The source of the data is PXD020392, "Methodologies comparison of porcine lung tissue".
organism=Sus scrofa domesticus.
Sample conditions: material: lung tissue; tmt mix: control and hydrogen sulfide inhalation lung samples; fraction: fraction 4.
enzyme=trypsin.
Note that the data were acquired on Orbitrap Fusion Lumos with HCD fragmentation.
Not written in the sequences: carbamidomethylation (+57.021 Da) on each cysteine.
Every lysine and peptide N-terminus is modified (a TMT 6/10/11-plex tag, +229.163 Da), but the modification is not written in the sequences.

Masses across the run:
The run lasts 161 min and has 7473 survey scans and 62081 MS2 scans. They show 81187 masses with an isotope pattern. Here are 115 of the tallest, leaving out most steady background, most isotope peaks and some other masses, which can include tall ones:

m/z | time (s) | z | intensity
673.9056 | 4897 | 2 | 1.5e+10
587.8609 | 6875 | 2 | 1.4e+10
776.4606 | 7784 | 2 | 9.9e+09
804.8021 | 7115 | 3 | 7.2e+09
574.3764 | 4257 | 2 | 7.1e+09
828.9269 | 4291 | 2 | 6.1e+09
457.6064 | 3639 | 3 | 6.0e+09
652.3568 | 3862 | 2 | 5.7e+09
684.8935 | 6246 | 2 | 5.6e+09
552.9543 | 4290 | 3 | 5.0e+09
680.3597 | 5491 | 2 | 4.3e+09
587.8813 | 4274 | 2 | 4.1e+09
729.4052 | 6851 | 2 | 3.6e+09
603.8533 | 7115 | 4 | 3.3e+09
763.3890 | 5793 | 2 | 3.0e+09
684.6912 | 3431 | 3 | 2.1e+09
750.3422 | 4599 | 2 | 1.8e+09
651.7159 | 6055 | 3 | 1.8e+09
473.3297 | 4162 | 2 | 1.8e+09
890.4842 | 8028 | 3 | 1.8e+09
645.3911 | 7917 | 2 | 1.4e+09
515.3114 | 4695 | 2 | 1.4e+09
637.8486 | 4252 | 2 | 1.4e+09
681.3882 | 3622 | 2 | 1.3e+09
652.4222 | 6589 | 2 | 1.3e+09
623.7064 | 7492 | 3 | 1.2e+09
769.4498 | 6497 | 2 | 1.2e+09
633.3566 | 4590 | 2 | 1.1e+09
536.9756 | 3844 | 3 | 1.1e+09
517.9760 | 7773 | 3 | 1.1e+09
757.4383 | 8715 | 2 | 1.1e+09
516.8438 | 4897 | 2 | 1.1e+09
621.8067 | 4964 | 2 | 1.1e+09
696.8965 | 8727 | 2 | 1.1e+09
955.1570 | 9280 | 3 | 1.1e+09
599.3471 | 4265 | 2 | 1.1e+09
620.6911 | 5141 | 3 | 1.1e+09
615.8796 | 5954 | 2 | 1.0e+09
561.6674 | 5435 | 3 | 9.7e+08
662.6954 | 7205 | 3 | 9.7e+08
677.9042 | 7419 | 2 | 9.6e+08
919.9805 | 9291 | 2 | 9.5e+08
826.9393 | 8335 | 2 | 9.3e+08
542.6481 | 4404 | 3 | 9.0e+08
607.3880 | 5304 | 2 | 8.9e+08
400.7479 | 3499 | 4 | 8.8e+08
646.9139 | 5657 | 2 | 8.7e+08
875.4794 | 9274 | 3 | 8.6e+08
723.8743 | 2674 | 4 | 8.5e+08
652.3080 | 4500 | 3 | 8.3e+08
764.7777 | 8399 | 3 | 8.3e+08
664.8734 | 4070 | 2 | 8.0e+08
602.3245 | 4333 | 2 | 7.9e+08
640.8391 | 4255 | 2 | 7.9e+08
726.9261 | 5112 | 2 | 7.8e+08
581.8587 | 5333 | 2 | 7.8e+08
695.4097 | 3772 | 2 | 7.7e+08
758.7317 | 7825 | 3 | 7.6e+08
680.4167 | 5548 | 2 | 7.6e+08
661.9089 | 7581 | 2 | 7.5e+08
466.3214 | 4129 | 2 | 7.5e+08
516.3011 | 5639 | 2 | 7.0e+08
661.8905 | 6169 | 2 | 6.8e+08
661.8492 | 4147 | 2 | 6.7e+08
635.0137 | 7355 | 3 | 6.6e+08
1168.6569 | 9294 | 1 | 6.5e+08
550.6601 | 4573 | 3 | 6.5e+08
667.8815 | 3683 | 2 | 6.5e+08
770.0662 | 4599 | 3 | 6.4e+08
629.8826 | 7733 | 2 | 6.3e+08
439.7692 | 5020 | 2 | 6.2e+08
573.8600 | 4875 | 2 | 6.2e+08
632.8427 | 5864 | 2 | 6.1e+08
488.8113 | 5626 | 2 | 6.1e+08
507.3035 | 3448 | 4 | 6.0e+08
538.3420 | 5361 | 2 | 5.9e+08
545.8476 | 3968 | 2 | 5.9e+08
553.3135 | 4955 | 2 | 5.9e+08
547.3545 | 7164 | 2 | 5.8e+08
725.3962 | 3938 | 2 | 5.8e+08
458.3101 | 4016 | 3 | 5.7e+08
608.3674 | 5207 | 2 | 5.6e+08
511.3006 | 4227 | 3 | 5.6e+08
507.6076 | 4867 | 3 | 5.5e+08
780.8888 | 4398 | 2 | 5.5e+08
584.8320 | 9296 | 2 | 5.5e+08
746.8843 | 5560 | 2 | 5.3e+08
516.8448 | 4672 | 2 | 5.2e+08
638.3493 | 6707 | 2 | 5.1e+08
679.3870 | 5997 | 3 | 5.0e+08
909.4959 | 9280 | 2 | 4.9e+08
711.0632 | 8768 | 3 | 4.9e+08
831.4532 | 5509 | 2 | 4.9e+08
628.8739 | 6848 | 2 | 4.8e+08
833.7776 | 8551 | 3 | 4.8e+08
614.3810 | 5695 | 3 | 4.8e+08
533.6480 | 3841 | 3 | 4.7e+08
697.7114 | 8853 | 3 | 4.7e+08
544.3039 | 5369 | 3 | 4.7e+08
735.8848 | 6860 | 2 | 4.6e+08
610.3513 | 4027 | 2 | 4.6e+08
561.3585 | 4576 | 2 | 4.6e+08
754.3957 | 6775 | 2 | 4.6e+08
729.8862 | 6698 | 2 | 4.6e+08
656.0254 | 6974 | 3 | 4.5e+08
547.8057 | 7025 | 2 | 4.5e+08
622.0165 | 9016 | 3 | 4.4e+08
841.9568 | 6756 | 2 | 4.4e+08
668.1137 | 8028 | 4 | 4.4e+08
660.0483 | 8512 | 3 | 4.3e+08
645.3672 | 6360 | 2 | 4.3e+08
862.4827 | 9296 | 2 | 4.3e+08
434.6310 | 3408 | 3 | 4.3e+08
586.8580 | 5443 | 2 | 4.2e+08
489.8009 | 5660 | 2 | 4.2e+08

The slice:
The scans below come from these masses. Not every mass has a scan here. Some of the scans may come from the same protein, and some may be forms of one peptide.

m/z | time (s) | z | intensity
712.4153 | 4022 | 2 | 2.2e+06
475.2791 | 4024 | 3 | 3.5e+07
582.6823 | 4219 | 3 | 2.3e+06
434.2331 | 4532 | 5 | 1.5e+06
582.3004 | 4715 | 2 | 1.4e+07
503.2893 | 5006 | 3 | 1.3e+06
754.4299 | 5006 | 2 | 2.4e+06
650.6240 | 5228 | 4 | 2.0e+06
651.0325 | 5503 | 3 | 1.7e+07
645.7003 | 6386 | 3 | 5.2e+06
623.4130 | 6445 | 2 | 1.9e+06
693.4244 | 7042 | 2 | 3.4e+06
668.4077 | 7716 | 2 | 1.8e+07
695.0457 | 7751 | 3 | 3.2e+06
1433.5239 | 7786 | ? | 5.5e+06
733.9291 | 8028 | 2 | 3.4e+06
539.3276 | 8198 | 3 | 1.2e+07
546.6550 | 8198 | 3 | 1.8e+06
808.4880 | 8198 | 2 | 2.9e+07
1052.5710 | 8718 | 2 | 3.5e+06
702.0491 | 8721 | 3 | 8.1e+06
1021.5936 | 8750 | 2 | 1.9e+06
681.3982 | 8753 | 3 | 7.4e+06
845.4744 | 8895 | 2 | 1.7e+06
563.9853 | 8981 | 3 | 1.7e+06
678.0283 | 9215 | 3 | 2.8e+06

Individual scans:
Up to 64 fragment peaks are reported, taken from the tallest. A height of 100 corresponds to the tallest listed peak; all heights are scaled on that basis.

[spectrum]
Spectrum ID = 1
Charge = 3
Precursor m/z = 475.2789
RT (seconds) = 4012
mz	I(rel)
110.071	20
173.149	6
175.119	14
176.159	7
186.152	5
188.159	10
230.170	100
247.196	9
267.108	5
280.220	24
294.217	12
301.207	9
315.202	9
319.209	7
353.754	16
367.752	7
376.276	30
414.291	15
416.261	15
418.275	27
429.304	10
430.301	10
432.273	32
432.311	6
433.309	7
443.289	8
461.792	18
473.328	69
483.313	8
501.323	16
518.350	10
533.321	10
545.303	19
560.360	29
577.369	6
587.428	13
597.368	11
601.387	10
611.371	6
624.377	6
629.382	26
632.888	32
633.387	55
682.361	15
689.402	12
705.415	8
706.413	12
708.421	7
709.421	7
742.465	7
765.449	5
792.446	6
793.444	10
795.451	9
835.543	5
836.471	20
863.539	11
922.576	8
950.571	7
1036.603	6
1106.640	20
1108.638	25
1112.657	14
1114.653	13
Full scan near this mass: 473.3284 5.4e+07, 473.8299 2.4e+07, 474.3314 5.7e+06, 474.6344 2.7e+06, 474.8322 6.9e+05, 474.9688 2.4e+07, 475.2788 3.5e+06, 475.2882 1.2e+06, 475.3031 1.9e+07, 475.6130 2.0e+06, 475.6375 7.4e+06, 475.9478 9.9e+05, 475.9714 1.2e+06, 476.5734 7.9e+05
Call: ALSQIHEAAVR
ID confidence: 0.99
Protein: Myoferlin (MYOF, A0A8D1DCJ4)
Explained peaks: 175.119 -> y1, 416.261 -> y4, 545.303 -> y5, 682.361 -> y6, 795.451 -> y7, 301.207 -> b1, 414.291 -> b2, 501.323 -> b3, 629.382 -> b4, 742.465 -> b5, 483.313 -> b3-H2O, 611.371 -> b4-H2O, 473.328 -> a3, 601.387 -> a4, 110.071 -> Imm-H, 230.170 -> cleaved tag

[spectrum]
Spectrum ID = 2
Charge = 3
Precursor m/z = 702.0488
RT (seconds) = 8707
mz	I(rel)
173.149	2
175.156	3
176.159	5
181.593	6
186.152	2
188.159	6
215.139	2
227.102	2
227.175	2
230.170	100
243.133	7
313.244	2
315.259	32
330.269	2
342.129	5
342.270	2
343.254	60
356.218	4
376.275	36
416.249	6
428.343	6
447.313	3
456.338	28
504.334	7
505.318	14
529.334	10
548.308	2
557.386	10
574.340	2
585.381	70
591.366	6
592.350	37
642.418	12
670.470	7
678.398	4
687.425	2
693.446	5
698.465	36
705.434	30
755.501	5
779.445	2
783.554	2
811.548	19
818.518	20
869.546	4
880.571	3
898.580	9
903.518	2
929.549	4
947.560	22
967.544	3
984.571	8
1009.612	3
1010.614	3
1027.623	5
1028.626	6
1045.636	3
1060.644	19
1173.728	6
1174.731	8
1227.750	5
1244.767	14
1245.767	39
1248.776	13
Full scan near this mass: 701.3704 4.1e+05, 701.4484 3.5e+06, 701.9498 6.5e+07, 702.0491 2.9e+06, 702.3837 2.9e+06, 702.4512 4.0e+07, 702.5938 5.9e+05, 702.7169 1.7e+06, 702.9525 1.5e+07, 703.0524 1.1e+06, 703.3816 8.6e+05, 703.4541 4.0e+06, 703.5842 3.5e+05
Call: WLLLNDPEDTSSGAK
ID confidence: 0.90
Protein: Myoferlin (MYOF, A0A8D1DCJ4)
Explained peaks: 376.275 -> y1, 447.313 -> y2, 504.334 -> y3, 591.366 -> y4, 678.398 -> y5, 779.445 -> y6, 416.249 -> b1, 529.334 -> b2, 642.418 -> b3, 755.501 -> b4, 869.546 -> b5, 984.571 -> b6, 574.340 -> y4-NH3, 967.544 -> b6-NH3, 230.170 -> cleaved tag
Apparently also in the isolation window: LIEILSEK, 2+, precursor 701.95. Ions: 456.338 -> b2, 505.318 -> y2, 585.381 -> b3, 592.350 -> y3, 698.465 -> b4, 705.434 -> y4, 811.548 -> b5, 818.518 -> y5, 898.580 -> b6, 947.560 -> y6, 1027.623 -> b7, 1060.644 -> y7

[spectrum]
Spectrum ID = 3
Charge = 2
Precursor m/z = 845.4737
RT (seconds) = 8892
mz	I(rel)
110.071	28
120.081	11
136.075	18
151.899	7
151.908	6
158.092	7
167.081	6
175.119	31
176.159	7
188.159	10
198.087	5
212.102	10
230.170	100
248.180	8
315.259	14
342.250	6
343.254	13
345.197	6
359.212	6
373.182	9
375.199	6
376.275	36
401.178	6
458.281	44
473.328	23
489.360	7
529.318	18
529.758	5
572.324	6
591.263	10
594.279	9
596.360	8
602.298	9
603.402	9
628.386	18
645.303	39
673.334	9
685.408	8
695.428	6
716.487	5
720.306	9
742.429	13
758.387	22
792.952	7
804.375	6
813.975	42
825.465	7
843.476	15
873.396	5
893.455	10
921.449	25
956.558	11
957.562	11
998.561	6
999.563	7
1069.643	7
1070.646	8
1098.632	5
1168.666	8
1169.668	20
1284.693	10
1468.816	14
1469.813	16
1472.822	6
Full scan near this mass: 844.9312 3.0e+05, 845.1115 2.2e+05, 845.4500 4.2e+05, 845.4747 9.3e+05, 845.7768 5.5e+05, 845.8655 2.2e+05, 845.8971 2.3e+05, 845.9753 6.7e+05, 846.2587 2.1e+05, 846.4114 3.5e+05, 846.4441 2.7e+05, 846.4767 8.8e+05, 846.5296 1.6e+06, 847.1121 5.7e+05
Call: LDAVNTLLVM[Oxidation]AER
ID confidence: 0.99
Protein: Myoferlin (MYOF, A0A8D1DCJ4)
Explained peaks: 175.119 -> y1, 375.199 -> y3, 343.254 -> b1, 458.281 -> b2, 529.318 -> b3, 628.386 -> b4, 742.429 -> b5, 843.476 -> b6, 956.558 -> b7, 1069.643 -> b8, 158.092 -> y1-NH3, 998.561 -> y9-CH4SO, 1168.666 -> y11-CH4SO, 825.465 -> b6-H2O, 315.259 -> a1, 230.170 -> cleaved tag, 957.562 -> b7 M+1, 1070.646 -> b8 M+1

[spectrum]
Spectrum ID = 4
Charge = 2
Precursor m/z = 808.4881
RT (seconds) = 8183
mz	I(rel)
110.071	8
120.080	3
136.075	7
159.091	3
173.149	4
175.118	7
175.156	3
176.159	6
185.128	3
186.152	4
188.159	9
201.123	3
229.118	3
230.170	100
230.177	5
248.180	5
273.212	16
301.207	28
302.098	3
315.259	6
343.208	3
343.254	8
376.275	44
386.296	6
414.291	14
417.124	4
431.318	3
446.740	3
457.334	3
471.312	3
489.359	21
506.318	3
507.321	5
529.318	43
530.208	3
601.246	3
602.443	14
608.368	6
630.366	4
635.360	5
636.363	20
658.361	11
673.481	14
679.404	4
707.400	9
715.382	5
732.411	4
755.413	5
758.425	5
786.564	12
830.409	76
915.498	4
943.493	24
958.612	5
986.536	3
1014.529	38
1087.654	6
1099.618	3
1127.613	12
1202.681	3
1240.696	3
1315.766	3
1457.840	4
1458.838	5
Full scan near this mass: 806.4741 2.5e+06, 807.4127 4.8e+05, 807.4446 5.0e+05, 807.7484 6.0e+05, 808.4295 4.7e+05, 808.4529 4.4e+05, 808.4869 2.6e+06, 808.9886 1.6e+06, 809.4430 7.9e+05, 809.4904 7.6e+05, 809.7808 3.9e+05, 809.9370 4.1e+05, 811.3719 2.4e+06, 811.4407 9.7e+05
Call: ALDEGDIALLK
ID confidence: 0.99
Protein: 26S proteasome regulatory subunit 7 (PSMC2, A0A8D0VT21)
Explained peaks: 376.275 -> y1, 489.359 -> y2, 602.443 -> y3, 673.481 -> y4, 786.564 -> y5, 958.612 -> y7, 1087.654 -> y8, 1202.681 -> y9, 1315.766 -> y10, 301.207 -> b1, 414.291 -> b2, 529.318 -> b3, 658.361 -> b4, 715.382 -> b5, 830.409 -> b6, 943.493 -> b7, 1014.529 -> b8, 1127.613 -> b9, 1240.696 -> b10, 273.212 -> a1, 386.296 -> a2, 630.366 -> a4, 915.498 -> a7, 986.536 -> a8, 1099.618 -> a9, 185.128 -> internal IA, 201.123 -> internal LD-CO, 229.118 -> internal LD, 302.098 -> internal DEG, 417.124 -> internal DEGD, 230.170 -> cleaved tag

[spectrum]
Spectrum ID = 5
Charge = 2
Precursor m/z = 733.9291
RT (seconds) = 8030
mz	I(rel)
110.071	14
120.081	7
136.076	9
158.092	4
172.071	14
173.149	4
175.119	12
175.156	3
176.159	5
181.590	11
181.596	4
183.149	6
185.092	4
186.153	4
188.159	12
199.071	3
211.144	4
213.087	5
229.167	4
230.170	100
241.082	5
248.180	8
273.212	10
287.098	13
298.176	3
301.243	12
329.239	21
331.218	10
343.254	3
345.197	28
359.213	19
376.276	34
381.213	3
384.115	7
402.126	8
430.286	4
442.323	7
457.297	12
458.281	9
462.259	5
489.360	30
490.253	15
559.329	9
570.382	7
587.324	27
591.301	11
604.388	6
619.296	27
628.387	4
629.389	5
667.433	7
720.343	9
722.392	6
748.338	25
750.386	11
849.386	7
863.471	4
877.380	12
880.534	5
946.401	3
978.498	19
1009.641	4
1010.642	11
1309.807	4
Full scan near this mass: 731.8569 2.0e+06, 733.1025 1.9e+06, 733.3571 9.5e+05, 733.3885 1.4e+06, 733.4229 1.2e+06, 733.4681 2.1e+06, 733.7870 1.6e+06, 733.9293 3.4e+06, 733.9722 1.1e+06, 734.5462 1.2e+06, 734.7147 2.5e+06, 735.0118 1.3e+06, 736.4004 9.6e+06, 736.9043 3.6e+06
Call: DLEYLDLK
ID confidence: 0.99
Protein: Pleckstrin homology domain-containing family A member 7 (PLEKHA7, A0A8D1ETR1)
Explained peaks: 376.276 -> y1, 489.360 -> y2, 604.388 -> y3, 880.534 -> y5, 345.197 -> b1, 458.281 -> b2, 587.324 -> b3, 750.386 -> b4, 863.471 -> b5, 978.498 -> b6, 430.286 -> a2, 559.329 -> a3, 722.392 -> a4, 136.076 -> Imm-Y, 230.170 -> cleaved tag

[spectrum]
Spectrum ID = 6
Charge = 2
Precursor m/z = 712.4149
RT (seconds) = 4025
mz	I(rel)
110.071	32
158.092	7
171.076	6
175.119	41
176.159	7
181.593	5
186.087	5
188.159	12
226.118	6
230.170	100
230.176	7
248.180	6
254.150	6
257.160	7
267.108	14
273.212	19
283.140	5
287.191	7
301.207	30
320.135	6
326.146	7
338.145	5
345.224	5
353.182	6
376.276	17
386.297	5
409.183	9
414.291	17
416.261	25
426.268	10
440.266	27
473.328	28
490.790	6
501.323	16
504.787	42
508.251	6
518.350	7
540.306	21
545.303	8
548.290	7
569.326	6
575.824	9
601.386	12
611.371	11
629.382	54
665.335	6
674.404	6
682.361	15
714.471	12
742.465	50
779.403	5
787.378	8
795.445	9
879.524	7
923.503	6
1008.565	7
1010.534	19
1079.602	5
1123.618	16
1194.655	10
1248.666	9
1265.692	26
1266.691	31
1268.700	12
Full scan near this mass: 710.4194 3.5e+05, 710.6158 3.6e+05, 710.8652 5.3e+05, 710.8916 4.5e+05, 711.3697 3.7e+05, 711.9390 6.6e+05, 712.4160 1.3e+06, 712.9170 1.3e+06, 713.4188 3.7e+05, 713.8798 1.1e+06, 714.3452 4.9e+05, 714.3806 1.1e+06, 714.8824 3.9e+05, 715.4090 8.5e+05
Same neutral mass as scan 1, at another charge and at about the same time. Shared peaks include scan 1's b3, b4, b5, y1, y4, y5, y6 and y7.
Call: ALSQIHEAAVR
ID confidence: 0.99
Protein: Myoferlin (MYOF, A0A8D1DCJ4)
Explained peaks: 175.119 -> y1, 345.224 -> y3, 416.261 -> y4, 545.303 -> y5, 682.361 -> y6, 795.445 -> y7, 923.503 -> y8, 1010.534 -> y9, 1123.618 -> y10, 301.207 -> b1, 414.291 -> b2, 501.323 -> b3, 629.382 -> b4, 742.465 -> b5, 879.524 -> b6, 440.266 -> b6(2+), 1008.565 -> b7, 504.787 -> b7(2+), 1079.602 -> b8, 540.306 -> b8(2+), 575.824 -> b9(2+), 158.092 -> y1-NH3, 257.160 -> y2-NH3, 665.335 -> y6-NH3, 611.371 -> b4-H2O, 273.212 -> a1, 386.297 -> a2, 473.328 -> a3, 601.386 -> a4, 714.471 -> a5, 267.108 -> internal HE, 320.135 -> internal HEA-H2O, 338.145 -> internal HEA, 409.183 -> internal HEAA, 508.251 -> internal QIHE, 110.071 -> Imm-H, 230.170 -> cleaved tag

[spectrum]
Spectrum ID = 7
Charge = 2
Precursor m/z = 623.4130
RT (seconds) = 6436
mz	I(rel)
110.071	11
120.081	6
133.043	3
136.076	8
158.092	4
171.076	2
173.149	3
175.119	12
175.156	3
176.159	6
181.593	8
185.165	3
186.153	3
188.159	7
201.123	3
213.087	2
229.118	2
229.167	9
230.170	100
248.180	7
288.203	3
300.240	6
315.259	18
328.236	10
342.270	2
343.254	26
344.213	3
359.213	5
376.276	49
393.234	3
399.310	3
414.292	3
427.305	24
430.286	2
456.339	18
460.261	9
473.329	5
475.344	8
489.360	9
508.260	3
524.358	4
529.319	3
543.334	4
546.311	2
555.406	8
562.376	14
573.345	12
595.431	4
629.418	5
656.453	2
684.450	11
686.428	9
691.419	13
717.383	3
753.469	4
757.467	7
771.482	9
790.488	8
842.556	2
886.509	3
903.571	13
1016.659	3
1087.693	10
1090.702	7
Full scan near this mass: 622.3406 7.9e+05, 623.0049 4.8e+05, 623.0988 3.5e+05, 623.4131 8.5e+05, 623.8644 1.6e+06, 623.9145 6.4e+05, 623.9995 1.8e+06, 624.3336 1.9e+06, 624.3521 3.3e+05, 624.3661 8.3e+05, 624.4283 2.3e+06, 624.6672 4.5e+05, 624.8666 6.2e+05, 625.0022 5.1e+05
Call: ILVESVK
ID confidence: 0.99
Protein: Pleckstrin homology domain-containing family A member 7 (PLEKHA7, A0A8D1ETR1)
Explained peaks: 376.276 -> y1, 475.344 -> y2, 562.376 -> y3, 691.419 -> y4, 790.488 -> y5, 903.571 -> y6, 343.254 -> b1, 456.339 -> b2, 555.406 -> b3, 684.450 -> b4, 771.482 -> b5, 753.469 -> b5-H2O, 315.259 -> a1, 656.453 -> a4, 230.170 -> cleaved tag

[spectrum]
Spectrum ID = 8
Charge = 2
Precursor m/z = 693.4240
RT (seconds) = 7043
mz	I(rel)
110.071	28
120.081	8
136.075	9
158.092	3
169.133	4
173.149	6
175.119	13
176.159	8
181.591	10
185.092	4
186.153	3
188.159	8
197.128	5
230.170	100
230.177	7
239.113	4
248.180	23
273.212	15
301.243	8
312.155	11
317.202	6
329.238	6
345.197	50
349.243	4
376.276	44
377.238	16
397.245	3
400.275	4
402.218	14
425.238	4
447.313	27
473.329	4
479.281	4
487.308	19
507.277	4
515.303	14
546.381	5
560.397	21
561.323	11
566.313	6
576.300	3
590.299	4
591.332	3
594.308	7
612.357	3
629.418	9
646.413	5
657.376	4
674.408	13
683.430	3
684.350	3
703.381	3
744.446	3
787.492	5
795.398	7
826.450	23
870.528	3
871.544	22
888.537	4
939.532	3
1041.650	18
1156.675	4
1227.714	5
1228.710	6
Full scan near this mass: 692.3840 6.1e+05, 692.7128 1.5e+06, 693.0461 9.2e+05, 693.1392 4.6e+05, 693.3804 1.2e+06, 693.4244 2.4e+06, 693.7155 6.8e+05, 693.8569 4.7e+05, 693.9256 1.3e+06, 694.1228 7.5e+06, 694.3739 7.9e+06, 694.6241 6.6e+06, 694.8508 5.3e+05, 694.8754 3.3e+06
Call: N[Deamidated]GLPVDIAK
ID confidence: 0.99
Protein: Coiled-coil and C2 domain-containing protein 1A (A0A8D1XA20)
Explained peaks: 376.276 -> y1, 447.313 -> y2, 560.397 -> y3, 871.544 -> y6, 1041.650 -> y8, 345.197 -> b1, 402.218 -> b2, 515.303 -> b3, 612.357 -> b4, 826.450 -> b6, 939.532 -> b7, 317.202 -> a1, 487.308 -> a3, 312.155 -> internal PVD, 425.238 -> internal LPVD, 230.170 -> cleaved tag

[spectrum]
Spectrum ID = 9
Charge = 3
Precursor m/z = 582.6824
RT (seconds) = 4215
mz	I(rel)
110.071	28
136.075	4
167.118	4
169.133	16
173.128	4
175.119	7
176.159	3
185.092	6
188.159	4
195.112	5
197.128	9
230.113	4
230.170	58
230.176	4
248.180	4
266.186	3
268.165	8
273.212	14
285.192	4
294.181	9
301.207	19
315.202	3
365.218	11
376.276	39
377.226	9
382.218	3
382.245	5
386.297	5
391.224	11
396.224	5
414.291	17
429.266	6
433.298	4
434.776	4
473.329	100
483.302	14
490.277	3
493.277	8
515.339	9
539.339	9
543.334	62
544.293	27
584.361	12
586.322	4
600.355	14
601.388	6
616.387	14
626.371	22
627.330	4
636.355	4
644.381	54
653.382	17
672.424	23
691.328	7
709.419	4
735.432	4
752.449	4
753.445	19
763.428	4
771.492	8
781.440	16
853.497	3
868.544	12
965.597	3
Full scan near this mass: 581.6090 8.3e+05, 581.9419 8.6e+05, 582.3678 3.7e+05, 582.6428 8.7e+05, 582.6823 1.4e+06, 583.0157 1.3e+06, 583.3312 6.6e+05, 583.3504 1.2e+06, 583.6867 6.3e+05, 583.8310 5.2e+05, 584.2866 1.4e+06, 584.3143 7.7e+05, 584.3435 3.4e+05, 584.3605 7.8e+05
Call: ALETHPPVAQPK
ID confidence: 0.99
Protein: Coiled-coil and C2 domain-containing protein 1A (A0A8D1XA20)
Explained peaks: 376.276 -> y1, 473.329 -> y2, 601.388 -> y3, 672.424 -> y4, 771.492 -> y5, 868.544 -> y6, 434.776 -> y6(2+), 965.597 -> y7, 483.302 -> y7(2+), 301.207 -> b1, 414.291 -> b2, 543.334 -> b3, 644.381 -> b4, 781.440 -> b5, 391.224 -> b5(2+), 584.361 -> y3-NH3, 626.371 -> b4-H2O, 763.428 -> b5-H2O, 382.218 -> b5-H2O(2+), 273.212 -> a1, 386.297 -> a2, 515.339 -> a3, 616.387 -> a4, 753.445 -> a5, 167.118 -> internal PP-CO, 169.133 -> internal PV-CO, 195.112 -> internal PP, 197.128 -> internal PV, 268.165 -> internal PVA, 294.181 -> internal PPV, 365.218 -> internal PPVA, 396.224 -> internal PVAQ, 493.277 -> internal PPVAQ, 110.071 -> Imm-H, 230.170 -> cleaved tag

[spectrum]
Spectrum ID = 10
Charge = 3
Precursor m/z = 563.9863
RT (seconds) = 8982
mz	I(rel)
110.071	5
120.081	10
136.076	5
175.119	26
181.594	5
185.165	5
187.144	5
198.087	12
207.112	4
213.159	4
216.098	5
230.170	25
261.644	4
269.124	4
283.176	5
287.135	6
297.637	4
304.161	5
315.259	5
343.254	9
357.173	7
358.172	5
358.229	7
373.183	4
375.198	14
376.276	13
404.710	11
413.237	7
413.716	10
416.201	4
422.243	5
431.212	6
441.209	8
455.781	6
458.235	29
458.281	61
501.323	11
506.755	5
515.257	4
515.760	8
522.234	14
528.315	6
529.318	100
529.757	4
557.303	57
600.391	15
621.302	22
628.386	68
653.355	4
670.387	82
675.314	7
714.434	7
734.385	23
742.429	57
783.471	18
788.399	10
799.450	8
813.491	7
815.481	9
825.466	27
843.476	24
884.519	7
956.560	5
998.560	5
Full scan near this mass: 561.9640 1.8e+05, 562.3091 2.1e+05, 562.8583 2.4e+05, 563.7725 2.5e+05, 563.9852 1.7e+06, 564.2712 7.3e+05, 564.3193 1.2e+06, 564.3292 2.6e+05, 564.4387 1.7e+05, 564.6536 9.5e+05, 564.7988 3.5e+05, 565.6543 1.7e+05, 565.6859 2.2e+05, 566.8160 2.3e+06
The same neutral mass as scan 3, at another charge, but 2 min later. Recurring here: scan 3's b2, b3, b4, b5, b6, b7, y1 and y3.
Call: LDAVNTLLVM[Oxidation]AER
ID confidence: 0.99
Protein: Myoferlin (MYOF, A0A8D1DCJ4)
Explained peaks: 175.119 -> y1, 304.161 -> y2, 375.198 -> y3, 522.234 -> y4, 621.302 -> y5, 734.385 -> y6, 343.254 -> b1, 458.281 -> b2, 529.318 -> b3, 628.386 -> b4, 742.429 -> b5, 843.476 -> b6, 956.560 -> b7, 287.135 -> y2-NH3, 358.172 -> y3-NH3, 458.235 -> y4-CH4SO, 557.303 -> y5-CH4SO, 670.387 -> y6-CH4SO, 783.471 -> y7-CH4SO, 884.519 -> y8-CH4SO, 998.560 -> y9-CH4SO, 825.466 -> b6-H2O, 315.259 -> a1, 501.323 -> a3, 600.391 -> a4, 714.434 -> a5, 815.481 -> a6, 185.165 -> internal LV-CO, 198.087 -> internal NT-H2O, 213.159 -> internal LV, 216.098 -> internal NT, 230.170 -> cleaved tag

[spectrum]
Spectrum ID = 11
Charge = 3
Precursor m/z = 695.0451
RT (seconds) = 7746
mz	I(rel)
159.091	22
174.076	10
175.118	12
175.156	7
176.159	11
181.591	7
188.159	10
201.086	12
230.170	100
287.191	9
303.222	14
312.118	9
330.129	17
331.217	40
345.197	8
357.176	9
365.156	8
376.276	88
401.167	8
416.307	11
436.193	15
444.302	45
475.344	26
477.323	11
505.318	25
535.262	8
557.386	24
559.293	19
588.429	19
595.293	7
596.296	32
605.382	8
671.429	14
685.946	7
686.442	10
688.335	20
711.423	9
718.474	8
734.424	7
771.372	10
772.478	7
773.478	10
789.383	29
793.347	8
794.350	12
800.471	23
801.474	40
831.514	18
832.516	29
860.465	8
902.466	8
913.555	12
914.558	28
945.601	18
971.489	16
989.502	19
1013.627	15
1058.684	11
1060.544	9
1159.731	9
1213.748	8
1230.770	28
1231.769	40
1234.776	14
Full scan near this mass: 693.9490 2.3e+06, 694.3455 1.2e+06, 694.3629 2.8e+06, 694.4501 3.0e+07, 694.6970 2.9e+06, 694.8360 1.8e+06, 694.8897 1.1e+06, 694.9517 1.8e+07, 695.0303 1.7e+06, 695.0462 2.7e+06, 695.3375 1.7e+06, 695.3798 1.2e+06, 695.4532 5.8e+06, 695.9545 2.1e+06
Call: unidentified
Seems to contain ions of: TLINELVK, 2+, precursor 694.45. Ions: 376.276 -> y1, 444.302 -> b2, 475.344 -> y2, 557.386 -> b3, 588.429 -> y3, 671.429 -> b4, 800.471 -> b5, 831.514 -> y5, 913.555 -> b6

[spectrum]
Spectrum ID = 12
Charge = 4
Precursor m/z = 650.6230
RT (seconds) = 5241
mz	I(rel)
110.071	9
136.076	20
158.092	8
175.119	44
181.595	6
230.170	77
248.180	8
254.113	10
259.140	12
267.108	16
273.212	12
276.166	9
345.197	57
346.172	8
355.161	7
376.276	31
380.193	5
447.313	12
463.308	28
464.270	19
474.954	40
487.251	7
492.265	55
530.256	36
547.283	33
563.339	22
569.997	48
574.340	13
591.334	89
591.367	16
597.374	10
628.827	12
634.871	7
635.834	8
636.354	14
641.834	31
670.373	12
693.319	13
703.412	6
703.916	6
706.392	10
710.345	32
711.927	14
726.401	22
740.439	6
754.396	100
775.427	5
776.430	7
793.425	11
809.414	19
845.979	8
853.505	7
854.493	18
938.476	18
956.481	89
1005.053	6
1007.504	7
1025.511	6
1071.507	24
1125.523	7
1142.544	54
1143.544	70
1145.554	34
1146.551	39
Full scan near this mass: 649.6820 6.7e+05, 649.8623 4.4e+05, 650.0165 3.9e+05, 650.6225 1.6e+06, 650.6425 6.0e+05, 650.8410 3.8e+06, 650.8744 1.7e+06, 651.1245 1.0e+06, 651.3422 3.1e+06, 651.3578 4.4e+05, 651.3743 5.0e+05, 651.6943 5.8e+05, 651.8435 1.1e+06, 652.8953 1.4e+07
Call: QRPLEKPDGLDVSDQSK
ID confidence: 0.99
Protein: CCHC-type domain-containing protein (A0A8D0PWP0)
Explained peaks: 376.276 -> y1, 463.308 -> y2, 591.367 -> y3, 706.392 -> y4, 793.425 -> y5, 853.505 -> b5, 711.927 -> b8(2+), 474.954 -> b8(3+), 740.439 -> b9(2+), 854.493 -> b11(2+), 569.997 -> b11(3+), 1005.053 -> b14(2+), 670.373 -> b14(3+), 574.340 -> y3-NH3, 597.374 -> b6-NH3(2+), 703.412 -> b8-NH3(2+), 845.979 -> b11-NH3(2+), 230.170 -> cleaved tag, 703.916 -> b8-NH3(2+) M+1
Apparently also in the isolation window: DFVYPSSTR, 2+, precursor 650.84. Ions: 175.119 -> y1, 276.166 -> y2, 492.265 -> b2, 547.283 -> y5, 591.334 -> b3, 710.345 -> y6, 754.396 -> b4, 809.414 -> y7, 938.476 -> b6, 956.481 -> y8, 1025.511 -> b7

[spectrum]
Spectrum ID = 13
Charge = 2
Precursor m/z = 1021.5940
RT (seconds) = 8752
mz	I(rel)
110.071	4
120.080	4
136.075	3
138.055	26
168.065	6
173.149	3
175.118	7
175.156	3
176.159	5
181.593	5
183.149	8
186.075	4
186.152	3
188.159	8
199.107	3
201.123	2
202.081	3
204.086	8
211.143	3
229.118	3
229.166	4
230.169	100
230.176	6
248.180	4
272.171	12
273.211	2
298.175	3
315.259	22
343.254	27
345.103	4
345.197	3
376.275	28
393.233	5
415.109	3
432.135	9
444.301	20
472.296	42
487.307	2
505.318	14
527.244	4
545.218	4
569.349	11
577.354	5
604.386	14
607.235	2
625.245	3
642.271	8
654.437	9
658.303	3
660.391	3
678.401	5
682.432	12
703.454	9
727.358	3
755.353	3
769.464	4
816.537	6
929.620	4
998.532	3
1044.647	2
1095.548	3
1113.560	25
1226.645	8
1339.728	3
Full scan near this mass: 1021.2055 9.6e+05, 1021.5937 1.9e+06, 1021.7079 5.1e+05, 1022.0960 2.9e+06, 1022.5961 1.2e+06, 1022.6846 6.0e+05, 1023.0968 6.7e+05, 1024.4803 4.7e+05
Call: LEPISNDDLLVVEK
ID confidence: 0.99
Protein: Myoferlin (MYOF, A0A8D1DCJ4)
Explained peaks: 376.275 -> y1, 505.318 -> y2, 604.386 -> y3, 703.454 -> y4, 816.537 -> y5, 929.620 -> y6, 1044.647 -> y7, 343.254 -> b1, 472.296 -> b2, 569.349 -> b3, 682.432 -> b4, 769.464 -> b5, 998.532 -> b7, 1113.560 -> b8, 1226.645 -> b9, 1339.728 -> b10, 487.307 -> y2-H2O, 1095.548 -> b8-H2O, 315.259 -> a1, 444.301 -> a2, 654.437 -> a4, 183.149 -> internal PI-CO, 201.123 -> internal IS, 202.081 -> internal SN, 211.143 -> internal PI, 229.118 -> internal DL, 298.175 -> internal PIS, 345.103 -> internal NDD, 432.135 -> internal SNDD, 527.244 -> internal PISND, 642.271 -> internal PISNDD, 230.169 -> cleaved tag

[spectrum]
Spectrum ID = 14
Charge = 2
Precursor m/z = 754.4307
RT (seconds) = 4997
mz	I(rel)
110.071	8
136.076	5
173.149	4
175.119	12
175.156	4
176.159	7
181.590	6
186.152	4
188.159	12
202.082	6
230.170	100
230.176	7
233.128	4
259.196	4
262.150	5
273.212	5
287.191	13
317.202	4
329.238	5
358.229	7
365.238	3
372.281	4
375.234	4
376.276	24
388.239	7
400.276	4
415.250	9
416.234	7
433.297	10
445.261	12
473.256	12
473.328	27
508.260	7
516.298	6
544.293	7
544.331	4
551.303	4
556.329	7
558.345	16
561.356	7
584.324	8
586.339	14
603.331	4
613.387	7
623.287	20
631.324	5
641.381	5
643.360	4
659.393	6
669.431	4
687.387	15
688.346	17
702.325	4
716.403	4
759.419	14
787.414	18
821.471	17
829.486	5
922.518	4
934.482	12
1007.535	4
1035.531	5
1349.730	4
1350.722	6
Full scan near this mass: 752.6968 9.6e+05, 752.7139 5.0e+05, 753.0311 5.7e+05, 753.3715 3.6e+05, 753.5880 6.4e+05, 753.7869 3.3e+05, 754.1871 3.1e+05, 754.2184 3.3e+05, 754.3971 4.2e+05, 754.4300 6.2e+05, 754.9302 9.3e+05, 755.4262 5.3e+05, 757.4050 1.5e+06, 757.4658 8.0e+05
Call: GEGLTPYQGK
ID confidence: 0.99
Protein: CCHC-type domain-containing protein (A0A8D0PWP0)
Explained peaks: 376.276 -> y1, 433.297 -> y2, 561.356 -> y3, 821.471 -> y5, 922.518 -> y6, 287.191 -> b1, 416.234 -> b2, 473.256 -> b3, 586.339 -> b4, 687.387 -> b5, 544.331 -> y3-NH3, 259.196 -> a1, 388.239 -> a2, 445.261 -> a3, 558.345 -> a4, 659.393 -> a5, 136.076 -> Imm-Y, 230.170 -> cleaved tag

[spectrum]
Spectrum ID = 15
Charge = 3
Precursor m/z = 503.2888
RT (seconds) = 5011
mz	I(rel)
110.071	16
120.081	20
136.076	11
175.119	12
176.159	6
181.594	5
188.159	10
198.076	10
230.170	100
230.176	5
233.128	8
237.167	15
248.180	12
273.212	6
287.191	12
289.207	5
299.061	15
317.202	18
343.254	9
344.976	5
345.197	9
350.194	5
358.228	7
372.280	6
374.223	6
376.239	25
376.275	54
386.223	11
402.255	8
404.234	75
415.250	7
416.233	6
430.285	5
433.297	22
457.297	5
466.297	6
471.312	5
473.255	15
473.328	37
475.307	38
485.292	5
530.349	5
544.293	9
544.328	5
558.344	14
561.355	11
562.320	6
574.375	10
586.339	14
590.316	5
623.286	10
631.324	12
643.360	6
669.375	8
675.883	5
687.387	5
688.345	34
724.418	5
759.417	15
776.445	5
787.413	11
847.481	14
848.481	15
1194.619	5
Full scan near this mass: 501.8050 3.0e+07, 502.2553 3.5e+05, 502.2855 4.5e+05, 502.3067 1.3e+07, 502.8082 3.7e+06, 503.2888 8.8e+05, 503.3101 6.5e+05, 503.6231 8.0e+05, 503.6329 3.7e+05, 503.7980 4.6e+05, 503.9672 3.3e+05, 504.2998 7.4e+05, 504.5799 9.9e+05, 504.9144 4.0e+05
The same neutral mass as scan 14, at another charge and at about the same time. Recurring here: that scan's b1, b2, b3, b4, b5, y1, y2 and y3.
Call: GEGLTPYQGK
ID confidence: 0.99
Protein: CCHC-type domain-containing protein (A0A8D0PWP0)
Explained peaks: 376.275 -> y1, 433.297 -> y2, 561.355 -> y3, 724.418 -> y4, 287.191 -> b1, 416.233 -> b2, 473.255 -> b3, 586.339 -> b4, 687.387 -> b5, 544.328 -> y3-NH3, 669.375 -> b5-H2O, 558.344 -> a4, 136.076 -> Imm-Y, 230.170 -> cleaved tag

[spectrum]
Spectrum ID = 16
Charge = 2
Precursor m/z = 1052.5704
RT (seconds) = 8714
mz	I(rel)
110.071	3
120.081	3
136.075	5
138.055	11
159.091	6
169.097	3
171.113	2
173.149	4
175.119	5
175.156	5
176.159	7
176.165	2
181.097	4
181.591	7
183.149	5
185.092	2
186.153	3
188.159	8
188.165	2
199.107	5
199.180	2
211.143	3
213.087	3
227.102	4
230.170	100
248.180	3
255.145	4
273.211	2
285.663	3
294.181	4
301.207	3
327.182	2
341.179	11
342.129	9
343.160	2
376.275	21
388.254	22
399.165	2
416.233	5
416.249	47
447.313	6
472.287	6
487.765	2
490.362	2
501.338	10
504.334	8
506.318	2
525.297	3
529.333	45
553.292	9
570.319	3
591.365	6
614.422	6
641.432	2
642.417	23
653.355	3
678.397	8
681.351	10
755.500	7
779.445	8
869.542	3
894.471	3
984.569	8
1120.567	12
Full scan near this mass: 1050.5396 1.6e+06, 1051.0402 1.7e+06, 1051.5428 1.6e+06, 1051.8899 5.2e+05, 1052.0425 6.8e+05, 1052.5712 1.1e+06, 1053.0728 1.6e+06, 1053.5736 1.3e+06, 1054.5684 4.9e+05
Same neutral mass as scan 2, in a different charge state and at about the same time. Shared peaks include scan 2's b5, b6, y1, y2, y3, y4, y5 and y6.
Call: WLLLNDPEDTSSGAK
ID confidence: 0.99
Protein: Myoferlin (MYOF, A0A8D1DCJ4)
Explained peaks: 376.275 -> y1, 447.313 -> y2, 504.334 -> y3, 591.365 -> y4, 678.397 -> y5, 779.445 -> y6, 894.471 -> y7, 1120.567 -> y9, 416.249 -> b1, 529.333 -> b2, 642.417 -> b3, 755.500 -> b4, 869.542 -> b5, 984.569 -> b6, 388.254 -> a1, 501.338 -> a2, 614.422 -> a3, 185.092 -> internal DP-CO, 199.107 -> internal PE-CO, 213.087 -> internal DP, 227.102 -> internal PE, 342.129 -> internal DPE, 343.160 -> internal LND, 159.091 -> Imm-W, 230.170 -> cleaved tag

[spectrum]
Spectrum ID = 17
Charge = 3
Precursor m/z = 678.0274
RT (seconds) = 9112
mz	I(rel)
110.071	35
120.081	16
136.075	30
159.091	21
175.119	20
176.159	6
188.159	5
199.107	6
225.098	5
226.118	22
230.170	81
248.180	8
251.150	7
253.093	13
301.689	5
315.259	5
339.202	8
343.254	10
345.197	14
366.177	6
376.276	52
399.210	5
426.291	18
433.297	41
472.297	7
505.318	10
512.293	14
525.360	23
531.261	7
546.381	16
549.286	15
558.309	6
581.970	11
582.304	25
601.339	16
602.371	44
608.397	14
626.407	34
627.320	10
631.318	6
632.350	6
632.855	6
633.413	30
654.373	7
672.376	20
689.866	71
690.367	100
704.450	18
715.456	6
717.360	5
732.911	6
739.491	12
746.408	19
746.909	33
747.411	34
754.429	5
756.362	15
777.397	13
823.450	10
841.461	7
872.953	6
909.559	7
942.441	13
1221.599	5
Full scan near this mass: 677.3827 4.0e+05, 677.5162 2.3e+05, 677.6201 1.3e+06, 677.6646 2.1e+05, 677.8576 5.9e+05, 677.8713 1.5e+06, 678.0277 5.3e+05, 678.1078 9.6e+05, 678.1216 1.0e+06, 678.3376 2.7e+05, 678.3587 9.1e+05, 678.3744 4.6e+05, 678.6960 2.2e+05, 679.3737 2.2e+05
Call: PVVTLTSYWEDISHR
ID confidence: 0.99
Protein: Myoferlin (MYOF, A0A8D1DCJ4)
Explained peaks: 175.119 -> y1, 399.210 -> y3, 512.293 -> y4, 627.320 -> y5, 756.362 -> y6, 942.441 -> y7, 426.291 -> b2, 525.360 -> b3, 626.407 -> b4, 739.491 -> b5, 608.397 -> b4-H2O, 909.559 -> b7-H2O, 110.071 -> Imm-H, 136.075 -> Imm-Y, 159.091 -> Imm-W, 230.170 -> cleaved tag

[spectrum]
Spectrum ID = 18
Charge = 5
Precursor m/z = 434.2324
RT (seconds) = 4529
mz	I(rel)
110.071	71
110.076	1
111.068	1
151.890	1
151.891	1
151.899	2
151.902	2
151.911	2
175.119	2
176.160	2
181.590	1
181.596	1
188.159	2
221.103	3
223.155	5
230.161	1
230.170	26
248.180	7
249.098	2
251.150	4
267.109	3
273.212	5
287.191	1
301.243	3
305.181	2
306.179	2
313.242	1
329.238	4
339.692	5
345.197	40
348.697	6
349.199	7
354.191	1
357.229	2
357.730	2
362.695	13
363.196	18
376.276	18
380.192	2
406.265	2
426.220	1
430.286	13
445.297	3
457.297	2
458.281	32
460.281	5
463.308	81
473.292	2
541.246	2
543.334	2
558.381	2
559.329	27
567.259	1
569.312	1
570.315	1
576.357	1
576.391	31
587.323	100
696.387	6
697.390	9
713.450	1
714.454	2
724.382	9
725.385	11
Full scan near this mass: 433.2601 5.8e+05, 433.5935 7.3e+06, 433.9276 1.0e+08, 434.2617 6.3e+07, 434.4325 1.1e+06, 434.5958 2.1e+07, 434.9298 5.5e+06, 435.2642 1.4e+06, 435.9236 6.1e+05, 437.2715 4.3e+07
Call: unknown

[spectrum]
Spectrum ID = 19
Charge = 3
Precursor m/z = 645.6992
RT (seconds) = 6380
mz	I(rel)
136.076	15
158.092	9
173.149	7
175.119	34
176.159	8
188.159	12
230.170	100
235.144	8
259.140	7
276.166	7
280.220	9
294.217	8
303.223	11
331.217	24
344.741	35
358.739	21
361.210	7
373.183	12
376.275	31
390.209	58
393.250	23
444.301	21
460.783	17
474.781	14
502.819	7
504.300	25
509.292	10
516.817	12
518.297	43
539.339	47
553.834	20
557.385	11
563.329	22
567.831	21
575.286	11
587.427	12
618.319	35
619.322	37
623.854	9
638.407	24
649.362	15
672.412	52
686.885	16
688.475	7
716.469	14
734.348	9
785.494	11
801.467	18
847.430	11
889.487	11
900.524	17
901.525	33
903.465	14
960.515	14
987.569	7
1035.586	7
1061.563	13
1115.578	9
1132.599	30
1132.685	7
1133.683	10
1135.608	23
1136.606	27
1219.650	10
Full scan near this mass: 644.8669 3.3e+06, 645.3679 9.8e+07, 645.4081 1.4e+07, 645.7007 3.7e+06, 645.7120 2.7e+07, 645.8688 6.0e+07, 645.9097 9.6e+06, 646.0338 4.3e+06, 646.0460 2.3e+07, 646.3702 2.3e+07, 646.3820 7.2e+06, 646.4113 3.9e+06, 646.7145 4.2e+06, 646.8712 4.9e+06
Call: MLSNKPQDFQIR
ID confidence: 0.90
Protein: Myoferlin (MYOF, A0A8D1DCJ4)
Explained peaks: 175.119 -> y1, 563.329 -> y4, 903.465 -> y7, 361.210 -> b1, 516.817 -> b5(2+), 686.885 -> b8(2+), 158.092 -> y1-NH3, 230.170 -> cleaved tag
Apparently also in the isolation window: TLLDIDNTR, 2+, precursor 645.37. Ions: 276.166 -> y2, 390.209 -> y3, 444.301 -> b2, 557.385 -> b3, 618.319 -> y5, 672.412 -> b4, 785.494 -> b5, 900.524 -> b6

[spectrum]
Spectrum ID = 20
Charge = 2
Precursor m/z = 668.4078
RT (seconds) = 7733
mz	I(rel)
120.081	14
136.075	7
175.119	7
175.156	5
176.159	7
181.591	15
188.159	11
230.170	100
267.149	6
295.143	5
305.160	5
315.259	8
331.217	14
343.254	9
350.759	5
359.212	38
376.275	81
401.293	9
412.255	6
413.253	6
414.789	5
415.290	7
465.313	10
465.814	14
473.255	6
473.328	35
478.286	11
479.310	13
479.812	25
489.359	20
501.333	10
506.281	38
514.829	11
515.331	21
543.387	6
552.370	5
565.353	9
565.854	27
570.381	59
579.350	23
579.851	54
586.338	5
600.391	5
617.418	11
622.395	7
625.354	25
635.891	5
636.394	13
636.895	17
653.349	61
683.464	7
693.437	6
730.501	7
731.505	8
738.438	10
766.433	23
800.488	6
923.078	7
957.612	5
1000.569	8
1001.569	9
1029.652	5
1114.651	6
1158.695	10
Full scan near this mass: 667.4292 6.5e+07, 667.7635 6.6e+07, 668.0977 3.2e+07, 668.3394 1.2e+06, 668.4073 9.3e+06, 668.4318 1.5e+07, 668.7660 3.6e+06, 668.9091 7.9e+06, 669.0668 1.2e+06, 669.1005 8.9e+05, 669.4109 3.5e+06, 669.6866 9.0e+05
Call: EFFLPPK
ID confidence: 0.99
Protein: Myoferlin (MYOF, A0A8D1DCJ4)
Explained peaks: 376.275 -> y1, 473.328 -> y2, 570.381 -> y3, 683.464 -> y4, 359.212 -> b1, 506.281 -> b2, 653.349 -> b3, 766.433 -> b4, 552.370 -> y3-H2O, 331.217 -> a1, 478.286 -> a2, 625.354 -> a3, 738.438 -> a4, 120.081 -> Imm-F, 230.170 -> cleaved tag

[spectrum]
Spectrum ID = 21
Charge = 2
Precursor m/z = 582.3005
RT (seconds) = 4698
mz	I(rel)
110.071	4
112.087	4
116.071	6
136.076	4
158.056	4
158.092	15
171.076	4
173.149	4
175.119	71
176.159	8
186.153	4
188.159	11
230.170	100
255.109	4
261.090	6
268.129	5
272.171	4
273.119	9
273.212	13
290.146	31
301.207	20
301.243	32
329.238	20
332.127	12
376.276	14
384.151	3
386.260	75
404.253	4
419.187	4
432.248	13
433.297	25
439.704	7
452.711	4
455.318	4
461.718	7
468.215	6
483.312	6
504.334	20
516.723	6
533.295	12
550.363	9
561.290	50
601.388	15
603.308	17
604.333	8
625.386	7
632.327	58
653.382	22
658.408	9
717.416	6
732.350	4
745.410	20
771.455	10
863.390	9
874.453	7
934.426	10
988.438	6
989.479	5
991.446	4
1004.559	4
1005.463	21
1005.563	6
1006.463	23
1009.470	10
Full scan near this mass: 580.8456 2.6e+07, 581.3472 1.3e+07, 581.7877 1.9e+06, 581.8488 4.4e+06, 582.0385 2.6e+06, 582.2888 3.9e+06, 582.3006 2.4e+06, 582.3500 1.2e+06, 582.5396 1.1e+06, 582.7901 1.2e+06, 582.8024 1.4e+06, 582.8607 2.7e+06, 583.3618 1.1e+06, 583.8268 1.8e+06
Call: AMEALEDR
ID confidence: 0.99
Protein: Myoferlin (MYOF, A0A8D1DCJ4)
Explained peaks: 175.119 -> y1, 290.146 -> y2, 419.187 -> y3, 603.308 -> y5, 732.350 -> y6, 863.390 -> y7, 301.207 -> b1, 432.248 -> b2, 561.290 -> b3, 632.327 -> b4, 745.410 -> b5, 874.453 -> b6, 989.479 -> b7, 158.092 -> y1-NH3, 273.119 -> y2-NH3, 273.212 -> a1, 404.253 -> a2, 533.295 -> a3, 604.333 -> a4, 717.416 -> a5, 332.127 -> internal MEA, 112.087 -> Imm-R-NH3, 230.170 -> cleaved tag

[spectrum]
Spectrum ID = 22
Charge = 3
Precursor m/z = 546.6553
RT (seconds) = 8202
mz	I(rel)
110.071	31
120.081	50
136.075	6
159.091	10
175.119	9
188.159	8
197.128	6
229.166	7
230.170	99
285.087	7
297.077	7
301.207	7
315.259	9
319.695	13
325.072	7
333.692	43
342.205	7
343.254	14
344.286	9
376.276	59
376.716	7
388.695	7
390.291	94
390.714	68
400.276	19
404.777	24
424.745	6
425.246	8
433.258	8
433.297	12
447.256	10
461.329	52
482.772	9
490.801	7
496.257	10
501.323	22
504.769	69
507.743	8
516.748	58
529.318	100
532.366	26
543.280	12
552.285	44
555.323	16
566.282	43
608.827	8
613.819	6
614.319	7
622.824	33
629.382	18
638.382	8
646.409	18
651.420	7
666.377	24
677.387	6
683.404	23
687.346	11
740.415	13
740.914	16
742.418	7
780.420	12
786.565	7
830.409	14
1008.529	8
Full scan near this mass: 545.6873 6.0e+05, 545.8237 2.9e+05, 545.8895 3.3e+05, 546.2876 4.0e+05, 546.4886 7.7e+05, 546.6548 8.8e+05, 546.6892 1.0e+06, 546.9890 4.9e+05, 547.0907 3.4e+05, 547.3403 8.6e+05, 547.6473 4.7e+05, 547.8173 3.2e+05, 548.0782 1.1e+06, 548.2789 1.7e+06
Against scan 4, the neutral mass is about 21.98 Da heavier. The peaks in common include scan 4's b1, b3, y1 and y5.
Call: ALDEGDIALLK with a sodium ion in place of a proton (+21.982 Da); the site is not settled
ID confidence: 0.90
Protein: 26S proteasome regulatory subunit 7 (PSMC2, A0A8D0VT21)
Explained peaks: 376.276 -> y1, 786.565 -> y5, 490.801 -> y7(2+), 555.323 -> y8(2+), 301.207 -> b1, 529.318 -> b3, 501.323 -> a3, 230.170 -> cleaved tag

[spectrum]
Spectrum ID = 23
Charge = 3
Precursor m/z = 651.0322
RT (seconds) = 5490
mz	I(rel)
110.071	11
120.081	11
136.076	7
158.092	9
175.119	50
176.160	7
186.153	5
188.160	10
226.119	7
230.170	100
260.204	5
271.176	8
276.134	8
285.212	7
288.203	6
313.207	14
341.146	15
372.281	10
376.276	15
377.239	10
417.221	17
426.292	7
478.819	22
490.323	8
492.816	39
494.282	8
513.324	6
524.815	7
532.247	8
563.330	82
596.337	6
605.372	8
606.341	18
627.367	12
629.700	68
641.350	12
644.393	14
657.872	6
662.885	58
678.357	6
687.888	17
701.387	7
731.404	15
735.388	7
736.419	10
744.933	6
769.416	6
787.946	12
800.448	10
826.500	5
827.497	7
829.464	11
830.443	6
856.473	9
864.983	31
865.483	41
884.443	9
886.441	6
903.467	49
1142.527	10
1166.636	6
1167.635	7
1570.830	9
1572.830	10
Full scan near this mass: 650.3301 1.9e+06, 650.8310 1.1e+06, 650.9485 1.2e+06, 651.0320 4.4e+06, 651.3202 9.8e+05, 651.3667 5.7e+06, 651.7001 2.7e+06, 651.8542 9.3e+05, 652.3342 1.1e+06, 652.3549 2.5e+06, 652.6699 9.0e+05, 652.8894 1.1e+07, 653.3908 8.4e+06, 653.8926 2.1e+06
Compared with scan 19, this peptide measures about 16.00 Da heavier. The peaks in common include that scan's y1, y4 and y7. Shifted by that mass, divided by the ion's charge: that scan's b5(2+) to 524.815.
Call: M[Oxidation]LSNKPQDFQIR
ID confidence: 0.99
Protein: Myoferlin (MYOF, A0A8D1DCJ4)
Explained peaks: 175.119 -> y1, 288.203 -> y2, 563.330 -> y4, 678.357 -> y5, 903.467 -> y7, 687.888 -> y9(2+), 731.404 -> y10(2+), 787.946 -> y11(2+), 524.815 -> b5(2+), 158.092 -> y1-NH3, 271.176 -> y2-NH3, 886.441 -> y7-NH3, 426.292 -> b2-CH4SO, 513.324 -> b3-CH4SO, 627.367 -> b4-CH4SO, 629.700 -> p-CH4SO(3+), 341.146 -> internal PQD, 120.081 -> Imm-F, 230.170 -> cleaved tag

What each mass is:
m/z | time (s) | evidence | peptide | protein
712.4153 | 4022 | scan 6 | ALSQIHEAAVR | MYOF
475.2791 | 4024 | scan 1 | ALSQIHEAAVR | MYOF
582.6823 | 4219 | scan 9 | ALETHPPVAQPK | Coiled-coil and C2 domain-containing protein 1A (A0A8D1XA20)
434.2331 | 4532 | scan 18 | unknown | -
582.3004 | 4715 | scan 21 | AMEALEDR | MYOF
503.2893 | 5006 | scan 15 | GEGLTPYQGK | CCHC-type domain-containing protein (A0A8D0PWP0)
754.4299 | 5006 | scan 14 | GEGLTPYQGK | CCHC-type domain-containing protein (A0A8D0PWP0)
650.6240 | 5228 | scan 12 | QRPLEKPDGLDVSDQSK | CCHC-type domain-containing protein (A0A8D0PWP0)
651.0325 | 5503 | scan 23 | M[Oxidation]LSNKPQDFQIR | MYOF
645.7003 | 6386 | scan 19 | MLSNKPQDFQIR | MYOF
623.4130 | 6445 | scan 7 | ILVESVK | PLEKHA7
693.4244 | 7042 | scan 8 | N[Deamidated]GLPVDIAK | Coiled-coil and C2 domain-containing protein 1A (A0A8D1XA20)
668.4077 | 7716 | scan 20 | EFFLPPK | MYOF
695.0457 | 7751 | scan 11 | unknown | -
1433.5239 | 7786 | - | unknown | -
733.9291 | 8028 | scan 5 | DLEYLDLK | PLEKHA7
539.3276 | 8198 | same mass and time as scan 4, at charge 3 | ALDEGDIALLK | PSMC2
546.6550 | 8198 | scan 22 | ALDEGDIALLK + a sodium ion in place of a proton (+21.982 Da) (site open) | PSMC2
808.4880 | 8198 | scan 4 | ALDEGDIALLK | PSMC2
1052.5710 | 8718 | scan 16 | WLLLNDPEDTSSGAK | MYOF
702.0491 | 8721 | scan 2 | WLLLNDPEDTSSGAK | MYOF
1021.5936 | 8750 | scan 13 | LEPISNDDLLVVEK | MYOF
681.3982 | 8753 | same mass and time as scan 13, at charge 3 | LEPISNDDLLVVEK | MYOF
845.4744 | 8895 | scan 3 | LDAVNTLLVM[Oxidation]AER | MYOF
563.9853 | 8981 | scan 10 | LDAVNTLLVM[Oxidation]AER | MYOF
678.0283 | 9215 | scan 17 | PVVTLTSYWEDISHR | MYOF

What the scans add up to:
- Scans 1, 2, 3, 6, 10, 13, 16, 17, 19, 20, 21 and 23: 8 peptides of Myoferlin (MYOF, A0A8D1DCJ4). These scans cover residues 191-202, 299-313, 554-567, 639-666, 729-739, 897-903 and 1041-1048 of its 2182 residues.
- Scans 5 and 7: 2 peptides of Pleckstrin homology domain-containing family A member 7 (PLEKHA7, A0A8D1ETR1). These scans cover residues 707-714 and 876-882 of its 1342 residues.
- Scans 8 and 9: 2 peptides of Coiled-coil and C2 domain-containing protein 1A (A0A8D1XA20). These scans cover residues 116-127 and 539-547 of its 993 residues.
- Scans 12, 14 and 15: 2 peptides of CCHC-type domain-containing protein (A0A8D0PWP0). These scans cover residues 146-155 and 196-212 of its 233 residues.